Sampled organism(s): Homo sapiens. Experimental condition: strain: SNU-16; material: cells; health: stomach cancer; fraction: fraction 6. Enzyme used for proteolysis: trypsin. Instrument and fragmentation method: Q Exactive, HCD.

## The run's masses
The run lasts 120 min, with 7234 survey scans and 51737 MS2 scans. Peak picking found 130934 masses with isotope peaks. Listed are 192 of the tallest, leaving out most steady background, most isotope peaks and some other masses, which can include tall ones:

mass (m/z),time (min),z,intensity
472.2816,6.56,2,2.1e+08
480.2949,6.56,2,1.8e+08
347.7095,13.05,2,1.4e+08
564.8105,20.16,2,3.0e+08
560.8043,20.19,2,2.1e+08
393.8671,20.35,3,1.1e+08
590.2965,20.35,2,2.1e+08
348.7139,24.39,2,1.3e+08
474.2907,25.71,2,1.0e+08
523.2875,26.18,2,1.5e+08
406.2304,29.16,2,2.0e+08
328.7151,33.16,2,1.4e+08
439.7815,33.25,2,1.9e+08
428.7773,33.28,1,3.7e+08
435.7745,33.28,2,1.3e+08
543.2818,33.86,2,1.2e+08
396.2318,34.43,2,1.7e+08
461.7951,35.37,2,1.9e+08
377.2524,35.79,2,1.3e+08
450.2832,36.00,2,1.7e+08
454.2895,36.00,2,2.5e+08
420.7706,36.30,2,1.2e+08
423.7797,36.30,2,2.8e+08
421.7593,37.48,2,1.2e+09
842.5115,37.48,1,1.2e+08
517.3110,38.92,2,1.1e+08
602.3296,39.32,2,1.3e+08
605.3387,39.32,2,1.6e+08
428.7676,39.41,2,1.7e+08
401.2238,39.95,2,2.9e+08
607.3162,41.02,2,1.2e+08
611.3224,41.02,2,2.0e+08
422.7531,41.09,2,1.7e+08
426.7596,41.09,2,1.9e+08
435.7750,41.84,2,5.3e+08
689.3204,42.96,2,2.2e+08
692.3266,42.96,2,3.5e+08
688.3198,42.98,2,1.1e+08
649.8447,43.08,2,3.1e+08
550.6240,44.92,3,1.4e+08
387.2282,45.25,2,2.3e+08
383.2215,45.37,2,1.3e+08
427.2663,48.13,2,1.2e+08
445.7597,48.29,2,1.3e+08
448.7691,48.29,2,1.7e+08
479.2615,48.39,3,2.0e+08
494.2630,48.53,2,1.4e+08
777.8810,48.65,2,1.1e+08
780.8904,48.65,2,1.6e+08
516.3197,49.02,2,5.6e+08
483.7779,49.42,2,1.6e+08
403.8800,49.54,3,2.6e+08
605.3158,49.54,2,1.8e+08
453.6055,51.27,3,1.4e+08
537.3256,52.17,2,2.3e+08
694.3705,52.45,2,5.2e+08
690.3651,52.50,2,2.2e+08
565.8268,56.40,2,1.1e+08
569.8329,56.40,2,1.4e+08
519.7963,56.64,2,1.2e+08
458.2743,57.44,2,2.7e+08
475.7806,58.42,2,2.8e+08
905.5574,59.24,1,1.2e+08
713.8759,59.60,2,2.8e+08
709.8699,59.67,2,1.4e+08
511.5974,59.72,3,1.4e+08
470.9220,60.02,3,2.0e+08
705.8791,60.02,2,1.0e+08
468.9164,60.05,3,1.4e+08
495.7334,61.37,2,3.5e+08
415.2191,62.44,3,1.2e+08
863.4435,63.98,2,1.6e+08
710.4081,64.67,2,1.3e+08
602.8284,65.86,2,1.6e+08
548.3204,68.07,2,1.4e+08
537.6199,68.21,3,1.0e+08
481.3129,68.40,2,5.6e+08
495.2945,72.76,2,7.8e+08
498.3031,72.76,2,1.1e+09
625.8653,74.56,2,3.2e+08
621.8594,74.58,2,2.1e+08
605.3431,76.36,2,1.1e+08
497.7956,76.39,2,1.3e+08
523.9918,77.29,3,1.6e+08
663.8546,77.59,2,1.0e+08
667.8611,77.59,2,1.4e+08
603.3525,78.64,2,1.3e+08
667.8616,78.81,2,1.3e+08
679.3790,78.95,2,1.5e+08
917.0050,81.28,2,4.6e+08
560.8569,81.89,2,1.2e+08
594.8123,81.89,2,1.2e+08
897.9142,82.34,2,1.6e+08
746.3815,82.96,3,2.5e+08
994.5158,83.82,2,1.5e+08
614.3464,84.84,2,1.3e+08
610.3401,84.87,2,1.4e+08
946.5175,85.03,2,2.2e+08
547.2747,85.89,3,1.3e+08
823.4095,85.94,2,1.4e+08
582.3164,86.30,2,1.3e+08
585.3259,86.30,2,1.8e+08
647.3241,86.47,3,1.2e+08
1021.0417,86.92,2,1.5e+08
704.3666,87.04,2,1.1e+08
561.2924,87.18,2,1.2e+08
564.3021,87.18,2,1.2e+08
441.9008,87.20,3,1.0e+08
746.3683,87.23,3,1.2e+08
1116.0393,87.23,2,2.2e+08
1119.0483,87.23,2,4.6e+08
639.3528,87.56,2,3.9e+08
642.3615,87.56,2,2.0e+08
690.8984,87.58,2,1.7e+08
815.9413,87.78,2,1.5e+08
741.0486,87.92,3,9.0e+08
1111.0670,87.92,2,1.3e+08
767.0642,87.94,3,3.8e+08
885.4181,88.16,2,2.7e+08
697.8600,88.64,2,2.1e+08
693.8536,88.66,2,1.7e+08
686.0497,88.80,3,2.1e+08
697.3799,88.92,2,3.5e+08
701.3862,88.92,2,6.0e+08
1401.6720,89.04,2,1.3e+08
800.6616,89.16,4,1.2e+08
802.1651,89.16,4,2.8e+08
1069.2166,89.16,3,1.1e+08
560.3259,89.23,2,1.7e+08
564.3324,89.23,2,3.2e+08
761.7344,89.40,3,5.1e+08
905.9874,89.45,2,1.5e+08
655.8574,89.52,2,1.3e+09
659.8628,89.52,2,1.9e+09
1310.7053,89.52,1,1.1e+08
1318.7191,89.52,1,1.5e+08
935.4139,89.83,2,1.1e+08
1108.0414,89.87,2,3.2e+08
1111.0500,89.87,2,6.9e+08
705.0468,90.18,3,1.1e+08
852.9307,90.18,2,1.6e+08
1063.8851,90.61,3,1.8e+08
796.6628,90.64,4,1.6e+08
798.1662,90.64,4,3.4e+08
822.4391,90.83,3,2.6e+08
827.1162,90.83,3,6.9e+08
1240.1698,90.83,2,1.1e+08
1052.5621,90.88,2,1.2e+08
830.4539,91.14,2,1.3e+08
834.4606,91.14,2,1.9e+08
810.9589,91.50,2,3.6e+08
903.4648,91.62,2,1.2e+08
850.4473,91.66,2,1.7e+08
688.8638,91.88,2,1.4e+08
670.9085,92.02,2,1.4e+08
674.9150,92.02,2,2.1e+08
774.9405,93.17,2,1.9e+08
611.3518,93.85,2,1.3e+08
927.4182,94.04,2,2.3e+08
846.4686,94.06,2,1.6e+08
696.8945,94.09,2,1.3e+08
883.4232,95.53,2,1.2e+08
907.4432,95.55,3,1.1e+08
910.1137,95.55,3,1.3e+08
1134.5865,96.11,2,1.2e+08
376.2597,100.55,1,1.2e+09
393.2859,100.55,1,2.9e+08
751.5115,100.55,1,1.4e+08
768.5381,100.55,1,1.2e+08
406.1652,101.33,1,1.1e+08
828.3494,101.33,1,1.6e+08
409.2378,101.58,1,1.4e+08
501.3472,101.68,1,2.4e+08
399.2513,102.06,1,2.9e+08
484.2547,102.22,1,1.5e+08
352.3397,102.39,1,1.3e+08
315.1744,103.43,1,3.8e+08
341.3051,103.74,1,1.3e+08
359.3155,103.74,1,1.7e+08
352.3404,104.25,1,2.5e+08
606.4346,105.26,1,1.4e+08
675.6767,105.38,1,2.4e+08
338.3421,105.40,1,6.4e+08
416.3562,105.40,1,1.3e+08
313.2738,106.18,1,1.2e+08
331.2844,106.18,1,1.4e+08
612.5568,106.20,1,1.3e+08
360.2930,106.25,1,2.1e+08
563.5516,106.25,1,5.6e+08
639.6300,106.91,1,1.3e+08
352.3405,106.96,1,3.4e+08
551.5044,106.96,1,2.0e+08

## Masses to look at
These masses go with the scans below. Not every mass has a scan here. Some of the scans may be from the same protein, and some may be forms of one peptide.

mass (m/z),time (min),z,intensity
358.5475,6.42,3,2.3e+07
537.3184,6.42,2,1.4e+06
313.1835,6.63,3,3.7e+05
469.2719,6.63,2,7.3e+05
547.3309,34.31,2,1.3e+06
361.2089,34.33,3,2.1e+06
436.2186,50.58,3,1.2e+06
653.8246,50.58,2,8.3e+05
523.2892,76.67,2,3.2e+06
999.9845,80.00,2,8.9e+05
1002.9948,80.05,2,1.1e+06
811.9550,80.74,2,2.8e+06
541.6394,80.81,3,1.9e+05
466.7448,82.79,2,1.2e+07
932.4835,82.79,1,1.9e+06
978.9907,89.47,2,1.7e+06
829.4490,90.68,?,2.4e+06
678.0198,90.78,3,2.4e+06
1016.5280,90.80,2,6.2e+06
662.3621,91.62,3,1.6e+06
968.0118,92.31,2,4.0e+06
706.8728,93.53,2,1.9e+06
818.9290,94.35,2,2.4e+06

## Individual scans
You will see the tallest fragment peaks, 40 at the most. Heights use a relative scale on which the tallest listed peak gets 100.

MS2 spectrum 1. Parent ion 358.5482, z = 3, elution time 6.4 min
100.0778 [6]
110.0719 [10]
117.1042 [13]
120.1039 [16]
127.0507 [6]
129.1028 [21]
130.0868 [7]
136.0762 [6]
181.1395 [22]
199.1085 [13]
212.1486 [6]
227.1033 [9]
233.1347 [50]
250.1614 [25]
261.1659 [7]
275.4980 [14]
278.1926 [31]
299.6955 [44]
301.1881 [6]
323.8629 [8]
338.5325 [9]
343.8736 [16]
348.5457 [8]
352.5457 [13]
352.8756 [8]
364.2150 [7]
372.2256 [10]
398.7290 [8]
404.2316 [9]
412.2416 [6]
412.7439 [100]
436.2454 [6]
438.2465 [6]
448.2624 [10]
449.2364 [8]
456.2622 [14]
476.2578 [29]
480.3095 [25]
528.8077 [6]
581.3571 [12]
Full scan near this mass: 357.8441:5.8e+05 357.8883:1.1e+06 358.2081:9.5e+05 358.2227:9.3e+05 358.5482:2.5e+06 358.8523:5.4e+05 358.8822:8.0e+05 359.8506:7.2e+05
Interpreted peaks:
181.1395 → y1 +R(+6.02)
278.1926 → y2 +P
364.2150 → y7^2
412.7439 → y8^2 +P
275.4980 → y8^3
456.2622 → y9^2 +S
250.1614 → b2 +R(+6.02)S
398.7290 → b8^2
261.1659 → y2-17
404.2316 → y8-17^2
233.1347 → b2-17
438.2465 → b9-18^2
352.5457 → precursor-18^3
352.8756 → precursor-17^3
Match: R(+6.02)SPSPAPPPR(+6.02)
Assignment confidence: probable, 90%
Close rivals: none
Protein: Serine/arginine repetitive matrix protein 1 (SRRM1, Q8IYB3)

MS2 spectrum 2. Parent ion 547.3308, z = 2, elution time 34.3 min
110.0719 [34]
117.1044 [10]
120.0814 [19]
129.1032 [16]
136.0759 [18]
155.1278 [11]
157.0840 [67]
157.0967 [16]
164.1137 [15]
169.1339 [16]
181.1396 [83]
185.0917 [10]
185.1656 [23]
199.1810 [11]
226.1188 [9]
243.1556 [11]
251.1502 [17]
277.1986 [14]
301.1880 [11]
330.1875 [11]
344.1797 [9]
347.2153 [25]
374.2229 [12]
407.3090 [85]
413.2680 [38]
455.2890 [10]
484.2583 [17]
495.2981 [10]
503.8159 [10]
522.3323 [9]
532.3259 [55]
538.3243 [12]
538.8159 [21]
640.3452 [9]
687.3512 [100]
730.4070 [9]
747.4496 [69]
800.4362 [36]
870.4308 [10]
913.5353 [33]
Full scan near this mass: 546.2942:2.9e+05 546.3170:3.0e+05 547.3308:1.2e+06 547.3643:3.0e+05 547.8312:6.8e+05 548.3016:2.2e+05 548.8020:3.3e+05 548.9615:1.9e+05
Interpreted peaks:
181.1396 → y1 +R(+6.02)
407.3090 → y3 +LI
522.3323 → y4 +D
747.4496 → y6 +PQ
374.2229 → y6^2
455.2890 → y7^2 +R(+6.02)
503.8159 → y8^2 +P
185.0917 → b2 +SP
347.2153 → b3 +R(+6.02)
687.3512 → b6 +PQD
344.1797 → b6^2
800.4362 → b7 +L
913.5353 → b8 +I
164.1137 → y1-17
277.1986 → y2-17
730.4070 → y6-17
495.2981 → y8-17^2
330.1875 → b3-17
157.0967 → a2
538.3243 → precursor-18^2
538.8159 → precursor-17^2
226.1188 → int. PQ
Match: SPR(+6.02)PQDLIR(+6.02)
Assignment confidence: secure, 99%
Close rivals: none
Protein: Signal recognition particle subunit SRP68 (SRP68, Q9UHB9)

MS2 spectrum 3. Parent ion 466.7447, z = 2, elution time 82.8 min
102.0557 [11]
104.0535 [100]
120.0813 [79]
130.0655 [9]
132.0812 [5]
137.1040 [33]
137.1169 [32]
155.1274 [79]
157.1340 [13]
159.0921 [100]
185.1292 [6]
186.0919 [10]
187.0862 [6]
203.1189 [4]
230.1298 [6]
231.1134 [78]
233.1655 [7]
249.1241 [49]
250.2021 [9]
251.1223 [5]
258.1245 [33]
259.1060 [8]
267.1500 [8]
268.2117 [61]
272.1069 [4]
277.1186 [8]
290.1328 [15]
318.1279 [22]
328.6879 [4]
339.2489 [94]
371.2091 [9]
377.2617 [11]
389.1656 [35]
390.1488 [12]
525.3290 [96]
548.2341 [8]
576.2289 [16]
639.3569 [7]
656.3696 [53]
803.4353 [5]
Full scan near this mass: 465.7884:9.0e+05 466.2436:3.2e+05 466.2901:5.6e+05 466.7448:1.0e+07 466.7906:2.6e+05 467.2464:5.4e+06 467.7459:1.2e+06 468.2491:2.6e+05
Interpreted peaks:
155.1274 → y1 +K(+8.01)
268.2117 → y2 +L
339.2489 → y3 +A
525.3290 → y4 +W
656.3696 → y5 +M
328.6879 → y5^2
803.4353 → y6 +F
277.1186 → b2 +EF
137.1169 → y1-18
250.2021 → y2-18
259.1060 → b2-18
390.1488 → b3-18
576.2289 → b4-18
102.0557 → a1
249.1241 → a2
157.1340 → int. AL-28
185.1292 → int. AL
230.1298 → int. WA-28
258.1245 → int. WA
290.1328 → int. MW-28
318.1279 → int. MW
371.2091 → int. WAL
389.1656 → int. MWA
104.0535 → imm(M)
120.0813 → imm(F)
159.0921 → imm(W)
Match: EFMWALK(+8.01)
Assignment confidence: secure, 99%
Close rivals: none
Protein: Myotrophin (MTPN, P58546)

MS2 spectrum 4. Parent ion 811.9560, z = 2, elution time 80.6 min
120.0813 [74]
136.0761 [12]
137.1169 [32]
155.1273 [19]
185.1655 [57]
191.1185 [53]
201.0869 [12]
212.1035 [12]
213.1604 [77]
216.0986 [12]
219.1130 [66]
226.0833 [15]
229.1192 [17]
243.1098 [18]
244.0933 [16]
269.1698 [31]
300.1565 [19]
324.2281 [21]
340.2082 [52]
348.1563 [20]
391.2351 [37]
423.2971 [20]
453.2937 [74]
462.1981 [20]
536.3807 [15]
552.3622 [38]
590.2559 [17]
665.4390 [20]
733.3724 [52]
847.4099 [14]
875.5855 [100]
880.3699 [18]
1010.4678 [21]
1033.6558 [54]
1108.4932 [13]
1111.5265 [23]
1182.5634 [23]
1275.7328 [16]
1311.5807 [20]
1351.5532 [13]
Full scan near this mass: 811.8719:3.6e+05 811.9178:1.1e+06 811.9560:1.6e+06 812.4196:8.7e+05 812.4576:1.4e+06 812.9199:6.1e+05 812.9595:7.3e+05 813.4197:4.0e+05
Interpreted peaks:
155.1273 → y1 +K(+8.01)
269.1698 → y2 +N
340.2082 → y3 +A
453.2937 → y4 +I
552.3622 → y5 +V
665.4390 → y6 +L
875.5855 → y8 +PL
1033.6558 → y10 +GT
1275.7328 → y12 +NQ
219.1130 → b2 +FA
348.1563 → b3 +E
462.1981 → b4 +N
590.2559 → b5 +Q
137.1169 → y1-18
191.1185 → a2
185.1655 → int. LV-28
201.0869 → int. AE
213.1604 → int. LV
216.0986 → int. EN-28
226.0833 → int. EN-18
243.1098 → int. NQ
244.0933 → int. EN
324.2281 → int. PLL
423.2971 → int. PLLV
536.3807 → int. PLLVI
120.0813 → imm(F)
Match: FAENQGTPLLVIANK(+8.01)
Assignment confidence: secure, 99%
Close rivals: none
Protein: ADP-ribosylation factor-like protein 4C (ARL4C, P56559)

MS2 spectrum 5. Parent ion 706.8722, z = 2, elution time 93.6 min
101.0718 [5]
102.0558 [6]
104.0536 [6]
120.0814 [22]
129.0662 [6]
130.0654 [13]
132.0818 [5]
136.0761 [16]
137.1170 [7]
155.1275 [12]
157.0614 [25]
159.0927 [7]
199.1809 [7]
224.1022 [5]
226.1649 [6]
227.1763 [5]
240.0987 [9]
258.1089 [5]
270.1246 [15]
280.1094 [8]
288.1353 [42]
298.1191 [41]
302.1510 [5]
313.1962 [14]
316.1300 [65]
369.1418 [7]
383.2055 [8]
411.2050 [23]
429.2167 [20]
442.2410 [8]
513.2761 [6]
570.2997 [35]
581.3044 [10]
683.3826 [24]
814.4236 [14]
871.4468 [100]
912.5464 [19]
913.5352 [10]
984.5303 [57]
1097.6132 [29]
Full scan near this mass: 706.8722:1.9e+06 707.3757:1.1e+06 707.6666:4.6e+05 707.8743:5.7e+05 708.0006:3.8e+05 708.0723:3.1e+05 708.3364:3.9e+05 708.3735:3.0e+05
Interpreted peaks:
155.1275 → y1 +K(+8.01)
226.1649 → y2 +A
313.1962 → y3 +S
442.2410 → y4 +E
513.2761 → y5 +A
570.2997 → y6 +G
683.3826 → y7 +L
814.4236 → y8 +M
871.4468 → y9 +G
984.5303 → y10 +L
1097.6132 → y11 +L
316.1300 → b2 +EW
429.2167 → b3 +L
137.1170 → y1-18
298.1191 → b2-18
411.2050 → b3-18
581.3044 → b5-18
102.0558 → a1
288.1353 → a2
101.0718 → int. GA-28
129.0662 → int. GA
199.1809 → int. LL-28
227.1763 → int. LL
240.0987 → int. GAE-18
258.1089 → int. GAE
104.0536 → imm(M)
159.0927 → imm(W)
Match: EWLLGMLGAESAK(+8.01)
Assignment confidence: secure, 99%
Close rivals: none
Protein: DNA topoisomerase 2-alpha (TOP2A, P11388)

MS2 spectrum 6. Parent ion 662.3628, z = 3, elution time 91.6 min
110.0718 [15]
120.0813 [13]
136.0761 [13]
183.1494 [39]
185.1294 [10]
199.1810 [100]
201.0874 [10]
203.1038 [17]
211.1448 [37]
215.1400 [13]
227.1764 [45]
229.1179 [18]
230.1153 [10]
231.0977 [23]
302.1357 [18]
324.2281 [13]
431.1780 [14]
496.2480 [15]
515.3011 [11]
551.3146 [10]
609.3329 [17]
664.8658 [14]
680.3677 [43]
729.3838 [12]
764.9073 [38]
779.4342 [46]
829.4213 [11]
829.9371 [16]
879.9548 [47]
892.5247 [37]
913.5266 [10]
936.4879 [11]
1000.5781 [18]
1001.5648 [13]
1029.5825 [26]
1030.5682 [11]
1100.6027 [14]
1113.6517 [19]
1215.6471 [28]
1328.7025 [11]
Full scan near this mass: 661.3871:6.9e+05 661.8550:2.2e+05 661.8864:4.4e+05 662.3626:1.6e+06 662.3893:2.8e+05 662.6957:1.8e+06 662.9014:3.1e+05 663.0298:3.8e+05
Interpreted peaks:
496.2480 → y4
609.3329 → y5 +L
680.3677 → y6 +A
779.4342 → y7 +V
892.5247 → y8 +L
1029.5825 → y9 +H
515.3011 → y9^2
1100.6027 → y10 +A
1215.6471 → y11 +D
1328.7025 → y12 +I
664.8658 → y12^2
729.3838 → y13^2 +E
764.9073 → y14^2 +A
829.4213 → y15^2 +E
879.9548 → y16^2 +T
936.4879 → y17^2 +L
227.1764 → b2 +IL
199.1810 → a2
185.1294 → int. AL
201.0874 → int. EA
203.1038 → int. TE-28
215.1400 → int. LT
229.1179 → int. ID
231.0977 → int. TE
302.1357 → int. TEA
431.1780 → int. TEAE
110.0718 → imm(H)
Match: ILTEAEIDAHLVALAER(+6.02)D
Assignment confidence: secure, 99%
Close rivals: none
Protein: Proteasome subunit alpha type-6 (PSMA6, P60900)

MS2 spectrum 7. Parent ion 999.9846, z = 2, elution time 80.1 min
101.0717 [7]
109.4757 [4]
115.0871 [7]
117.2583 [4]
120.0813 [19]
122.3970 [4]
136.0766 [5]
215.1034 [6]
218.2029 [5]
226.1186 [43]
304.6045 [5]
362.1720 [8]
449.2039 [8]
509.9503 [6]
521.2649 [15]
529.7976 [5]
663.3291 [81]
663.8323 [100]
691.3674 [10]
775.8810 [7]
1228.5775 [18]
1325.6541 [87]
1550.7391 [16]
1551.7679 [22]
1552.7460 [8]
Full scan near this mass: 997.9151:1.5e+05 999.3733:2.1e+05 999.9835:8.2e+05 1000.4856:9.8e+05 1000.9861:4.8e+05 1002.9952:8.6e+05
Interpreted peaks:
521.2649 → y5
691.3674 → y7 +AV
1228.5775 → y11
1325.6541 → y12 +P
663.3291 → y12^2
1550.7391 → y14 +PQ
775.8810 → y14^2
215.1034 → b2 +VD
362.1720 → b3 +F
449.2039 → b4 +S
226.1186 → int. PQ
101.0717 → imm(Q)
120.0813 → imm(F)
136.0766 → imm(Y)
663.8323 → y12^2 iso1
Match: VDFSPQPPYNYAVTASSR
Assignment confidence: probable, 90%
Close rivals: none
Protein: U3 small nucleolar RNA-associated protein 15 homolog (UTP15, Q8TED0)

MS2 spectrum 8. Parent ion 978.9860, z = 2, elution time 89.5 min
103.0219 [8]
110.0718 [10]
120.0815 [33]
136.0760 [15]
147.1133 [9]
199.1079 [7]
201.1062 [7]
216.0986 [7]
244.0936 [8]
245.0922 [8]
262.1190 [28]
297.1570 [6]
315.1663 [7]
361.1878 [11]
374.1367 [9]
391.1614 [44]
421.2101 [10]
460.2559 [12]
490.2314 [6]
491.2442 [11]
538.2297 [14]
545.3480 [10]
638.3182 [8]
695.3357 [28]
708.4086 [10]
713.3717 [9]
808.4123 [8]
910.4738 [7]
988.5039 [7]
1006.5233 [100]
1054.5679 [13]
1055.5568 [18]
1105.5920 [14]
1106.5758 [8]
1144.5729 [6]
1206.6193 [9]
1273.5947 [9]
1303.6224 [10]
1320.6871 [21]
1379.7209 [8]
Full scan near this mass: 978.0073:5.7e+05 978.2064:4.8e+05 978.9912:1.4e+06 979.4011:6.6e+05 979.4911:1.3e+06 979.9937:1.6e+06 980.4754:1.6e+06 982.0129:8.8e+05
Interpreted peaks:
147.1133 → y1 +K
491.2442 → y4 +NTE
638.3182 → y5 +F
695.3357 → y6 +G
808.4123 → y7 +I
1006.5233 → y9 +PT
1105.5920 → y10 +V
1320.6871 → y12 +NT
262.1190 → b2 +FN
391.1614 → b3 +E
538.2297 → b4 +F
988.5039 → y9-18
245.0922 → b2-17
374.1367 → b3-17
199.1079 → int. PT
216.0986 → int. NT
244.0936 → int. NE
297.1570 → int. VNT-18
315.1663 → int. VNT
361.1878 → int. FVN
490.2314 → int. NEFV
120.0815 → imm(F)
Match: FNEFVNTVPTIGFNTEK
Assignment confidence: probable, 90%
Close rivals: none
Protein: ADP-ribosylation factor-like protein 4C (ARL4C, P56559)

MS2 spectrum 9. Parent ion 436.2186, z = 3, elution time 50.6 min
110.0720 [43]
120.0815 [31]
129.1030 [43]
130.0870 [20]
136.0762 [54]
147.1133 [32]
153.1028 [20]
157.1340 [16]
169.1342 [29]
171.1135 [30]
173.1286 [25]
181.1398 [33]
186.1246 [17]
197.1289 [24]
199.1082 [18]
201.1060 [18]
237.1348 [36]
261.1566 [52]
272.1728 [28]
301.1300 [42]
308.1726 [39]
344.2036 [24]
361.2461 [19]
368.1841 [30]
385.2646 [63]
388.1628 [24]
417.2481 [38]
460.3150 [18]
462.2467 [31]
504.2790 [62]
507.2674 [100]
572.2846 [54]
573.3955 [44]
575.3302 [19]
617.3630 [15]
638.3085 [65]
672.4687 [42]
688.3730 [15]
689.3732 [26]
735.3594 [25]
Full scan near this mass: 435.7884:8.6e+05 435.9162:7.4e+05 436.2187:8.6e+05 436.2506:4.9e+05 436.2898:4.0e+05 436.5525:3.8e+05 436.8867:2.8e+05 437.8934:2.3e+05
Interpreted peaks:
181.1398 → y1 +R(+6.02)
344.2036 → y2 +Y
507.2674 → y3 +Y
638.3085 → y4 +M
735.3594 → y5 +P
368.1841 → y5^2
301.1300 → b2 +YH
388.1628 → b3 +S
572.2846 → b5 +LA
110.0720 → imm(H)
136.0762 → imm(Y)
Match: YHSLAPMYYR(+6.02)
Assignment confidence: secure, 99%
Close rivals: none
Protein: Ras-related protein Rab-5C (RAB5C, P51148) (or a close relative)

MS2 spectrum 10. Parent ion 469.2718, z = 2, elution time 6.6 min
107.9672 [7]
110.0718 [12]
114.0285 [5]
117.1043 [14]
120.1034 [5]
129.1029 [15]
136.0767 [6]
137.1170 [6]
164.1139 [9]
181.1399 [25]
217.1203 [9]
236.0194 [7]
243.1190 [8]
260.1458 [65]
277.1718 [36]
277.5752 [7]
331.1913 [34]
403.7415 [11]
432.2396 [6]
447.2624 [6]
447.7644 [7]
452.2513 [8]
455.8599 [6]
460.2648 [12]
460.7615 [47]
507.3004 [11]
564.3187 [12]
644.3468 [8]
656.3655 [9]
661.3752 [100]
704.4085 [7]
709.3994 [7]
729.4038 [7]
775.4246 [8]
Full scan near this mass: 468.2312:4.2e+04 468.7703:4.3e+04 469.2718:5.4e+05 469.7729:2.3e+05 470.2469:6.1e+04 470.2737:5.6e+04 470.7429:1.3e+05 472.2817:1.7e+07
Interpreted peaks:
181.1399 → y1 +R(+6.02)
507.3004 → y4 +PQT
564.3187 → y5 +G
661.3752 → y6 +P
331.1913 → y6^2
277.1718 → b2 +NR(+6.02)
656.3655 → b6
164.1139 → y1-17
644.3468 → y6-17
403.7415 → y7-17^2
260.1458 → b2-17
460.2648 → precursor-18^2
460.7615 → precursor-17^2
Match: NR(+6.02)PGPQTR(+6.02)
Assignment confidence: secure, 99%
Close rivals: none
Protein: Protein arginine N-methyltransferase 5 (PRMT5, O14744)

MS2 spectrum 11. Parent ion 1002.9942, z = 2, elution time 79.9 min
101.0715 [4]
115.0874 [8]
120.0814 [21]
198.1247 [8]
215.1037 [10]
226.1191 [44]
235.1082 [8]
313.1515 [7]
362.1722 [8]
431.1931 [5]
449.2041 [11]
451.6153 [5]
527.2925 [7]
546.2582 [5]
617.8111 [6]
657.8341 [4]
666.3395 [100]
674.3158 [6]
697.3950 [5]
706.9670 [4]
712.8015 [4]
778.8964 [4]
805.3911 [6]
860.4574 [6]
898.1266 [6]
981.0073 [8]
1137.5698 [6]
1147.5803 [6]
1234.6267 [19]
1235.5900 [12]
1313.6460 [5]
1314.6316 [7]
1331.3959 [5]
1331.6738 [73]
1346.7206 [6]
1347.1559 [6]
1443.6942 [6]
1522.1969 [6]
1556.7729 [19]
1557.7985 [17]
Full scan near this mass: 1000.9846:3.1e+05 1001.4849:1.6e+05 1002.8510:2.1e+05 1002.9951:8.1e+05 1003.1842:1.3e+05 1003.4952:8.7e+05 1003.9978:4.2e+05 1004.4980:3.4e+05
Against scan 7, this peptide measures about 6.02 Da heavier. Recurring here: that scan's b2, b3 and b4. Shifted by that mass, divided by the ion's charge: that scan's y5 to 527.2925, y7 to 697.3950, y12 to 1331.6738, y12^2 to 666.3395, y14 to 1556.7729.
Interpreted peaks:
527.2925 → y5
697.3950 → y7 +AV
860.4574 → y8 +Y
1137.5698 → y10 +YN
1234.6267 → y11 +P
617.8111 → y11^2
1331.6738 → y12 +P
666.3395 → y12^2
1556.7729 → y14 +PQ
778.8964 → y14^2
215.1037 → b2 +VD
362.1722 → b3 +F
449.2041 → b4 +S
546.2582 → b5 +P
674.3158 → b6 +Q
431.1931 → b4-18
198.1247 → int. PQ-28
226.1191 → int. PQ
235.1082 → int. FS
313.1515 → int. SPQ
101.0715 → imm(Q)
120.0814 → imm(F)
Match: VDFSPQPPYNYAVTASSR(+6.02)
Assignment confidence: secure, 99%
Close rivals: none
Protein: U3 small nucleolar RNA-associated protein 15 homolog (UTP15, Q8TED0)

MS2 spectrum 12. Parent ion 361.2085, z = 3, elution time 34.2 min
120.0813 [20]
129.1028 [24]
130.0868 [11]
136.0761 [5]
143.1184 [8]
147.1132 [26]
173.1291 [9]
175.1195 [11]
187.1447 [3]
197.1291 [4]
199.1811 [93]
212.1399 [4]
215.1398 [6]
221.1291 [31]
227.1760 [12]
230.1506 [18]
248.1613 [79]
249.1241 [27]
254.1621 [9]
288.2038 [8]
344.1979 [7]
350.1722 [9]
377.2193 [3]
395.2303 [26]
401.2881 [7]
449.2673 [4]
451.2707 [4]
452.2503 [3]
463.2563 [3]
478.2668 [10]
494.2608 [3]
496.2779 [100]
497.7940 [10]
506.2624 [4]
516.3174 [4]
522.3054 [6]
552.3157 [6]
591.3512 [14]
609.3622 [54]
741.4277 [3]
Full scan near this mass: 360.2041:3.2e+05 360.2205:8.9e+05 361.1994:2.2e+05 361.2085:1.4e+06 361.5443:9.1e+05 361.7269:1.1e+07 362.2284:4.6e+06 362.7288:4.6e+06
Interpreted peaks:
175.1195 → y1 +R
288.2038 → y2 +I
401.2881 → y3 +L
516.3174 → y4 +D
741.4277 → y6 +PQ
449.2673 → y7^2 +R
497.7940 → y8^2 +P
Match: SPRPQDLIR
Assignment confidence: probable, 90%
Close rivals: none
Protein: Signal recognition particle subunit SRP68 (SRP68, Q9UHB9)

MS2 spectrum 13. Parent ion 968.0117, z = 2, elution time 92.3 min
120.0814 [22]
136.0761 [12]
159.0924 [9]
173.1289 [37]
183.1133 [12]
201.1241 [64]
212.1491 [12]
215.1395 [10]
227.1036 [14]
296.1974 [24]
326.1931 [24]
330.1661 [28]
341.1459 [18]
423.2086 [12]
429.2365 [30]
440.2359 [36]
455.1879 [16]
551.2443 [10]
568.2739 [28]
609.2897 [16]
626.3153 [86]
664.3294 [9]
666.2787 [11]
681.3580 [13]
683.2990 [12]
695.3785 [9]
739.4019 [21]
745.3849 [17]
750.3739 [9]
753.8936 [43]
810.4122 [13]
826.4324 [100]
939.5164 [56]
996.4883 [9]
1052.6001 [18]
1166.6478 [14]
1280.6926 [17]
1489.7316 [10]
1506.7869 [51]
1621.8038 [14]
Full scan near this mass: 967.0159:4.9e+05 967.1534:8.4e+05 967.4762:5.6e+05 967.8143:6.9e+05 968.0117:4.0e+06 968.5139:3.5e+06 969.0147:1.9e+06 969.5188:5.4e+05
Interpreted peaks:
212.1491 → y2 +GK(+8.01)
326.1931 → y3 +N
440.2359 → y4 +N
626.3153 → y5 +W
739.4019 → y6 +I
826.4324 → y7 +S
939.5164 → y8 +I
1052.6001 → y9 +L
1166.6478 → y10 +N
1280.6926 → y11 +N
1506.7869 → y13 +PE
753.8936 → y13^2
1621.8038 → y14 +D
201.1241 → b2 +VT
429.2365 → b4 +ID
423.2086 → y4-17
609.2897 → y5-17
745.3849 → y13-17^2
183.1133 → b2-18
296.1974 → b3-18
173.1289 → a2
215.1395 → int. TI
227.1036 → int. PE
330.1661 → int. TID
341.1459 → int. PEN
455.1879 → int. PENN
568.2739 → int. PENNL
681.3580 → int. PENNLI
159.0924 → imm(W)
Match: VTIDPENNLISIWNNGK(+8.01)
Assignment confidence: secure, 99%
Close rivals: none
Protein: DNA topoisomerase 2-alpha (TOP2A, P11388)

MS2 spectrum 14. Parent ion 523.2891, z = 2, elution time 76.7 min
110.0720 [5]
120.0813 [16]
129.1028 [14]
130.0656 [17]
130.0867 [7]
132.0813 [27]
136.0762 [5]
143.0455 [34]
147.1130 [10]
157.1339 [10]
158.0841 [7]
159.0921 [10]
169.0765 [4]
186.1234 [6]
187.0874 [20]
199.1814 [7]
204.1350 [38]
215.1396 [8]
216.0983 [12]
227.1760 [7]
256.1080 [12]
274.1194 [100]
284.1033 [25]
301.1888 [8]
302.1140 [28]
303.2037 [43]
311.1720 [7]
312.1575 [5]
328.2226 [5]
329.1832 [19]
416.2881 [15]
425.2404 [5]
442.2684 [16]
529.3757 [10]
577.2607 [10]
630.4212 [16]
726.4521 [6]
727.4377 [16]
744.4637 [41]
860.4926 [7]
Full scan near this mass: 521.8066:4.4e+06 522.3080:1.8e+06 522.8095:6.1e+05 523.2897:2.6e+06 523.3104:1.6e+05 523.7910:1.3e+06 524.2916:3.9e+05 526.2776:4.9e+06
Interpreted peaks:
147.1130 → y1 +K
204.1350 → y2 +G
303.2037 → y3 +V
416.2881 → y4 +I
529.3757 → y5 +L
630.4212 → y6 +T
744.4637 → y7 +N
302.1140 → b2 +DW
129.1028 → y1-18
130.0867 → y1-17
186.1234 → y2-18
726.4521 → y7-18
727.4377 → y7-17
284.1033 → b2-18
274.1194 → a2
199.1814 → int. LI-28
215.1396 → int. TL
216.0983 → int. NT
227.1760 → int. LI
311.1720 → int. NTL-18
328.2226 → int. TLI
329.1832 → int. NTL
442.2684 → int. NTLI
159.0921 → imm(W)
Match: DWNTLIVGK
Assignment confidence: secure, 99%
Close rivals: none
Protein: Protein arginine N-methyltransferase 5 (PRMT5, O14744)

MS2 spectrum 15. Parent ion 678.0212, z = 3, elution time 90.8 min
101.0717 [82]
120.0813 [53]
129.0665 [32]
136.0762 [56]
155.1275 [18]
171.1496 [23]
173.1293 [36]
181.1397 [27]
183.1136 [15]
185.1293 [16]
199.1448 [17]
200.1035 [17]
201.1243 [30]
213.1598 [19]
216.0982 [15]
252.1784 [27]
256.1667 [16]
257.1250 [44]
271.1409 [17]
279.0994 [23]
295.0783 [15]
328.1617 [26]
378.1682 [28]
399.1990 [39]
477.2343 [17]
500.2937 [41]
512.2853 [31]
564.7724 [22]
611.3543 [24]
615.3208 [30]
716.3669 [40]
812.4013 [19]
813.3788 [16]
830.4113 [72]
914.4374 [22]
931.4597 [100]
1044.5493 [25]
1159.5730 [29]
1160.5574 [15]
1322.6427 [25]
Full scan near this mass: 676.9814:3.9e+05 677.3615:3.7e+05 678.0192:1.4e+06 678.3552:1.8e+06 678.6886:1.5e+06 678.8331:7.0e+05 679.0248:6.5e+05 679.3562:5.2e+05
Interpreted peaks:
181.1397 → y1 +R(+6.02)
252.1784 → y2 +A
500.2937 → y4 +TF
615.3208 → y5 +D
716.3669 → y6 +T
830.4113 → y7 +N
931.4597 → y8 +T
1044.5493 → y9 +I
1159.5730 → y10 +D
1322.6427 → y11 +Y
129.0665 → b2 +GA
257.1250 → b3 +Q
328.1617 → b4 +A
399.1990 → b5 +A
512.2853 → b6 +I
611.3543 → b7 +V
812.4013 → y7-18
813.3788 → y7-17
914.4374 → y8-17
101.0717 → a2
171.1496 → int. VV-28
185.1293 → int. AI
199.1448 → int. VV
200.1035 → int. AQ
213.1598 → int. IV
216.0982 → int. TN
256.1667 → int. AAI
271.1409 → int. AQA
279.0994 → int. YD
378.1682 → int. VYD
477.2343 → int. VVYD
120.0813 → imm(F)
136.0762 → imm(Y)
Match: GAQAAIVVYDITNTDTFAR(+6.02)
Assignment confidence: secure, 99%
Close rivals: none
Protein: Ras-related protein Rab-5C (RAB5C, P51148)

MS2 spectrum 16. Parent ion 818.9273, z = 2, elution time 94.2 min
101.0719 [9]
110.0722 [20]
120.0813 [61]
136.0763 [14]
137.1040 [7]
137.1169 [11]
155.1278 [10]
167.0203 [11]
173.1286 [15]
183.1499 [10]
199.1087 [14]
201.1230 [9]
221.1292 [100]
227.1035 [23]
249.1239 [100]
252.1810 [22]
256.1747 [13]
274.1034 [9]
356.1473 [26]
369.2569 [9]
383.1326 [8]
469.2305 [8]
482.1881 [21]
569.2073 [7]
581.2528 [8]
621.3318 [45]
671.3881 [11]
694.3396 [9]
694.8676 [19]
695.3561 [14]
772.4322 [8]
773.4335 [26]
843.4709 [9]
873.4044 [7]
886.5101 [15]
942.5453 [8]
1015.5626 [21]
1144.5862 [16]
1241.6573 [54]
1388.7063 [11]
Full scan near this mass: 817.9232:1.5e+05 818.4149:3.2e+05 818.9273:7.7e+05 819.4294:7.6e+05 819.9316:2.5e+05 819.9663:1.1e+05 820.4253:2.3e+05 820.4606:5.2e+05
Interpreted peaks:
155.1278 → y1 +K(+8.01)
256.1747 → y2 +T
369.2569 → y3 +L
773.4335 → y7
886.5101 → y8 +I
1015.5626 → y9 +E
1241.6573 → y11 +PE
621.3318 → y11^2
1388.7063 → y12 +F
694.8676 → y12^2
249.1239 → b2 +TF
137.1169 → y1-18
221.1292 → a2
173.1286 → int. IS-28
199.1087 → int. PE-28
201.1230 → int. IS
227.1035 → int. PE
356.1473 → int. PEE
469.2305 → int. PEEI
120.0813 → imm(F)
Match: TFFPEEISSMVLTK(+8.01)
Assignment confidence: secure, 99%
Close rivals: none
Protein: Heat shock-related 70 kDa protein 2 (HSPA2, P54652)

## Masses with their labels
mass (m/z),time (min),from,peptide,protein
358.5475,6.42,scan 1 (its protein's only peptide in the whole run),R(+6.02)SPSPAPPPR(+6.02),SRRM1 (rests on one peptide)
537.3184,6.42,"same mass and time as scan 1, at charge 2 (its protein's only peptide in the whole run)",R(+6.02)SPSPAPPPR(+6.02),SRRM1 (rests on one peptide)
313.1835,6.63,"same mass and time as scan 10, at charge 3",NR(+6.02)PGPQTR(+6.02),PRMT5
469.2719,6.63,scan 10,NR(+6.02)PGPQTR(+6.02),PRMT5
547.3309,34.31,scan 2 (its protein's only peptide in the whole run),SPR(+6.02)PQDLIR(+6.02),SRP68 (rests on one peptide)
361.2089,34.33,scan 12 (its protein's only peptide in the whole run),SPRPQDLIR,SRP68 (rests on one peptide)
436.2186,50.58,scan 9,YHSLAPMYYR(+6.02),RAB5C (or a close relative)
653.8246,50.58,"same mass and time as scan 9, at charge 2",YHSLAPMYYR(+6.02),RAB5C (or a close relative)
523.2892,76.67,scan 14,DWNTLIVGK,PRMT5
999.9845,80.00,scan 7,VDFSPQPPYNYAVTASSR,UTP15
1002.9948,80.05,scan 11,VDFSPQPPYNYAVTASSR(+6.02),UTP15
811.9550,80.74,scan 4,FAENQGTPLLVIANK(+8.01),ARL4C
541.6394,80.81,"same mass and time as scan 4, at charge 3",FAENQGTPLLVIANK(+8.01),ARL4C
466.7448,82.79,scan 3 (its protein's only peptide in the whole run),EFMWALK(+8.01),MTPN (rests on one peptide)
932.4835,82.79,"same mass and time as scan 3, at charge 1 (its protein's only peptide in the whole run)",EFMWALK(+8.01),MTPN (rests on one peptide)
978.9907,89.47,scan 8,FNEFVNTVPTIGFNTEK,ARL4C
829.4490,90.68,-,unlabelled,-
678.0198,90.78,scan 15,GAQAAIVVYDITNTDTFAR(+6.02),RAB5C
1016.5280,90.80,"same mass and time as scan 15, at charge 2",GAQAAIVVYDITNTDTFAR(+6.02),RAB5C
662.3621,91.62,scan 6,ILTEAEIDAHLVALAER(+6.02)D,PSMA6
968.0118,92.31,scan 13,VTIDPENNLISIWNNGK(+8.01),TOP2A
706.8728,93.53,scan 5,EWLLGMLGAESAK(+8.01),TOP2A
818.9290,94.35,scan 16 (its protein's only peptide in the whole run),TFFPEEISSMVLTK(+8.01),HSPA2 (rests on one peptide)

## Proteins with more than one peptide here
- Scans 4 and 8: 2 peptides of ADP-ribosylation factor-like protein 4C (ARL4C, P56559). These scans cover residues 35-51 and 114-128 of its 192 residues.
- Scans 5 and 13: 2 peptides of DNA topoisomerase 2-alpha (TOP2A, P11388). These scans cover residues 107-123 and 1035-1047 of its 1531 residues.
- Scans 9 and 15: 2 peptides of Ras-related protein Rab-5C (RAB5C, P51148). These scans cover residues 83-111 of its 216 residues. 1 of the peptides could also come from a close relative.
- Scans 10 and 14: 2 peptides of Protein arginine N-methyltransferase 5 (PRMT5, O14744). These scans cover residues 61-68 and 77-85 of its 637 residues.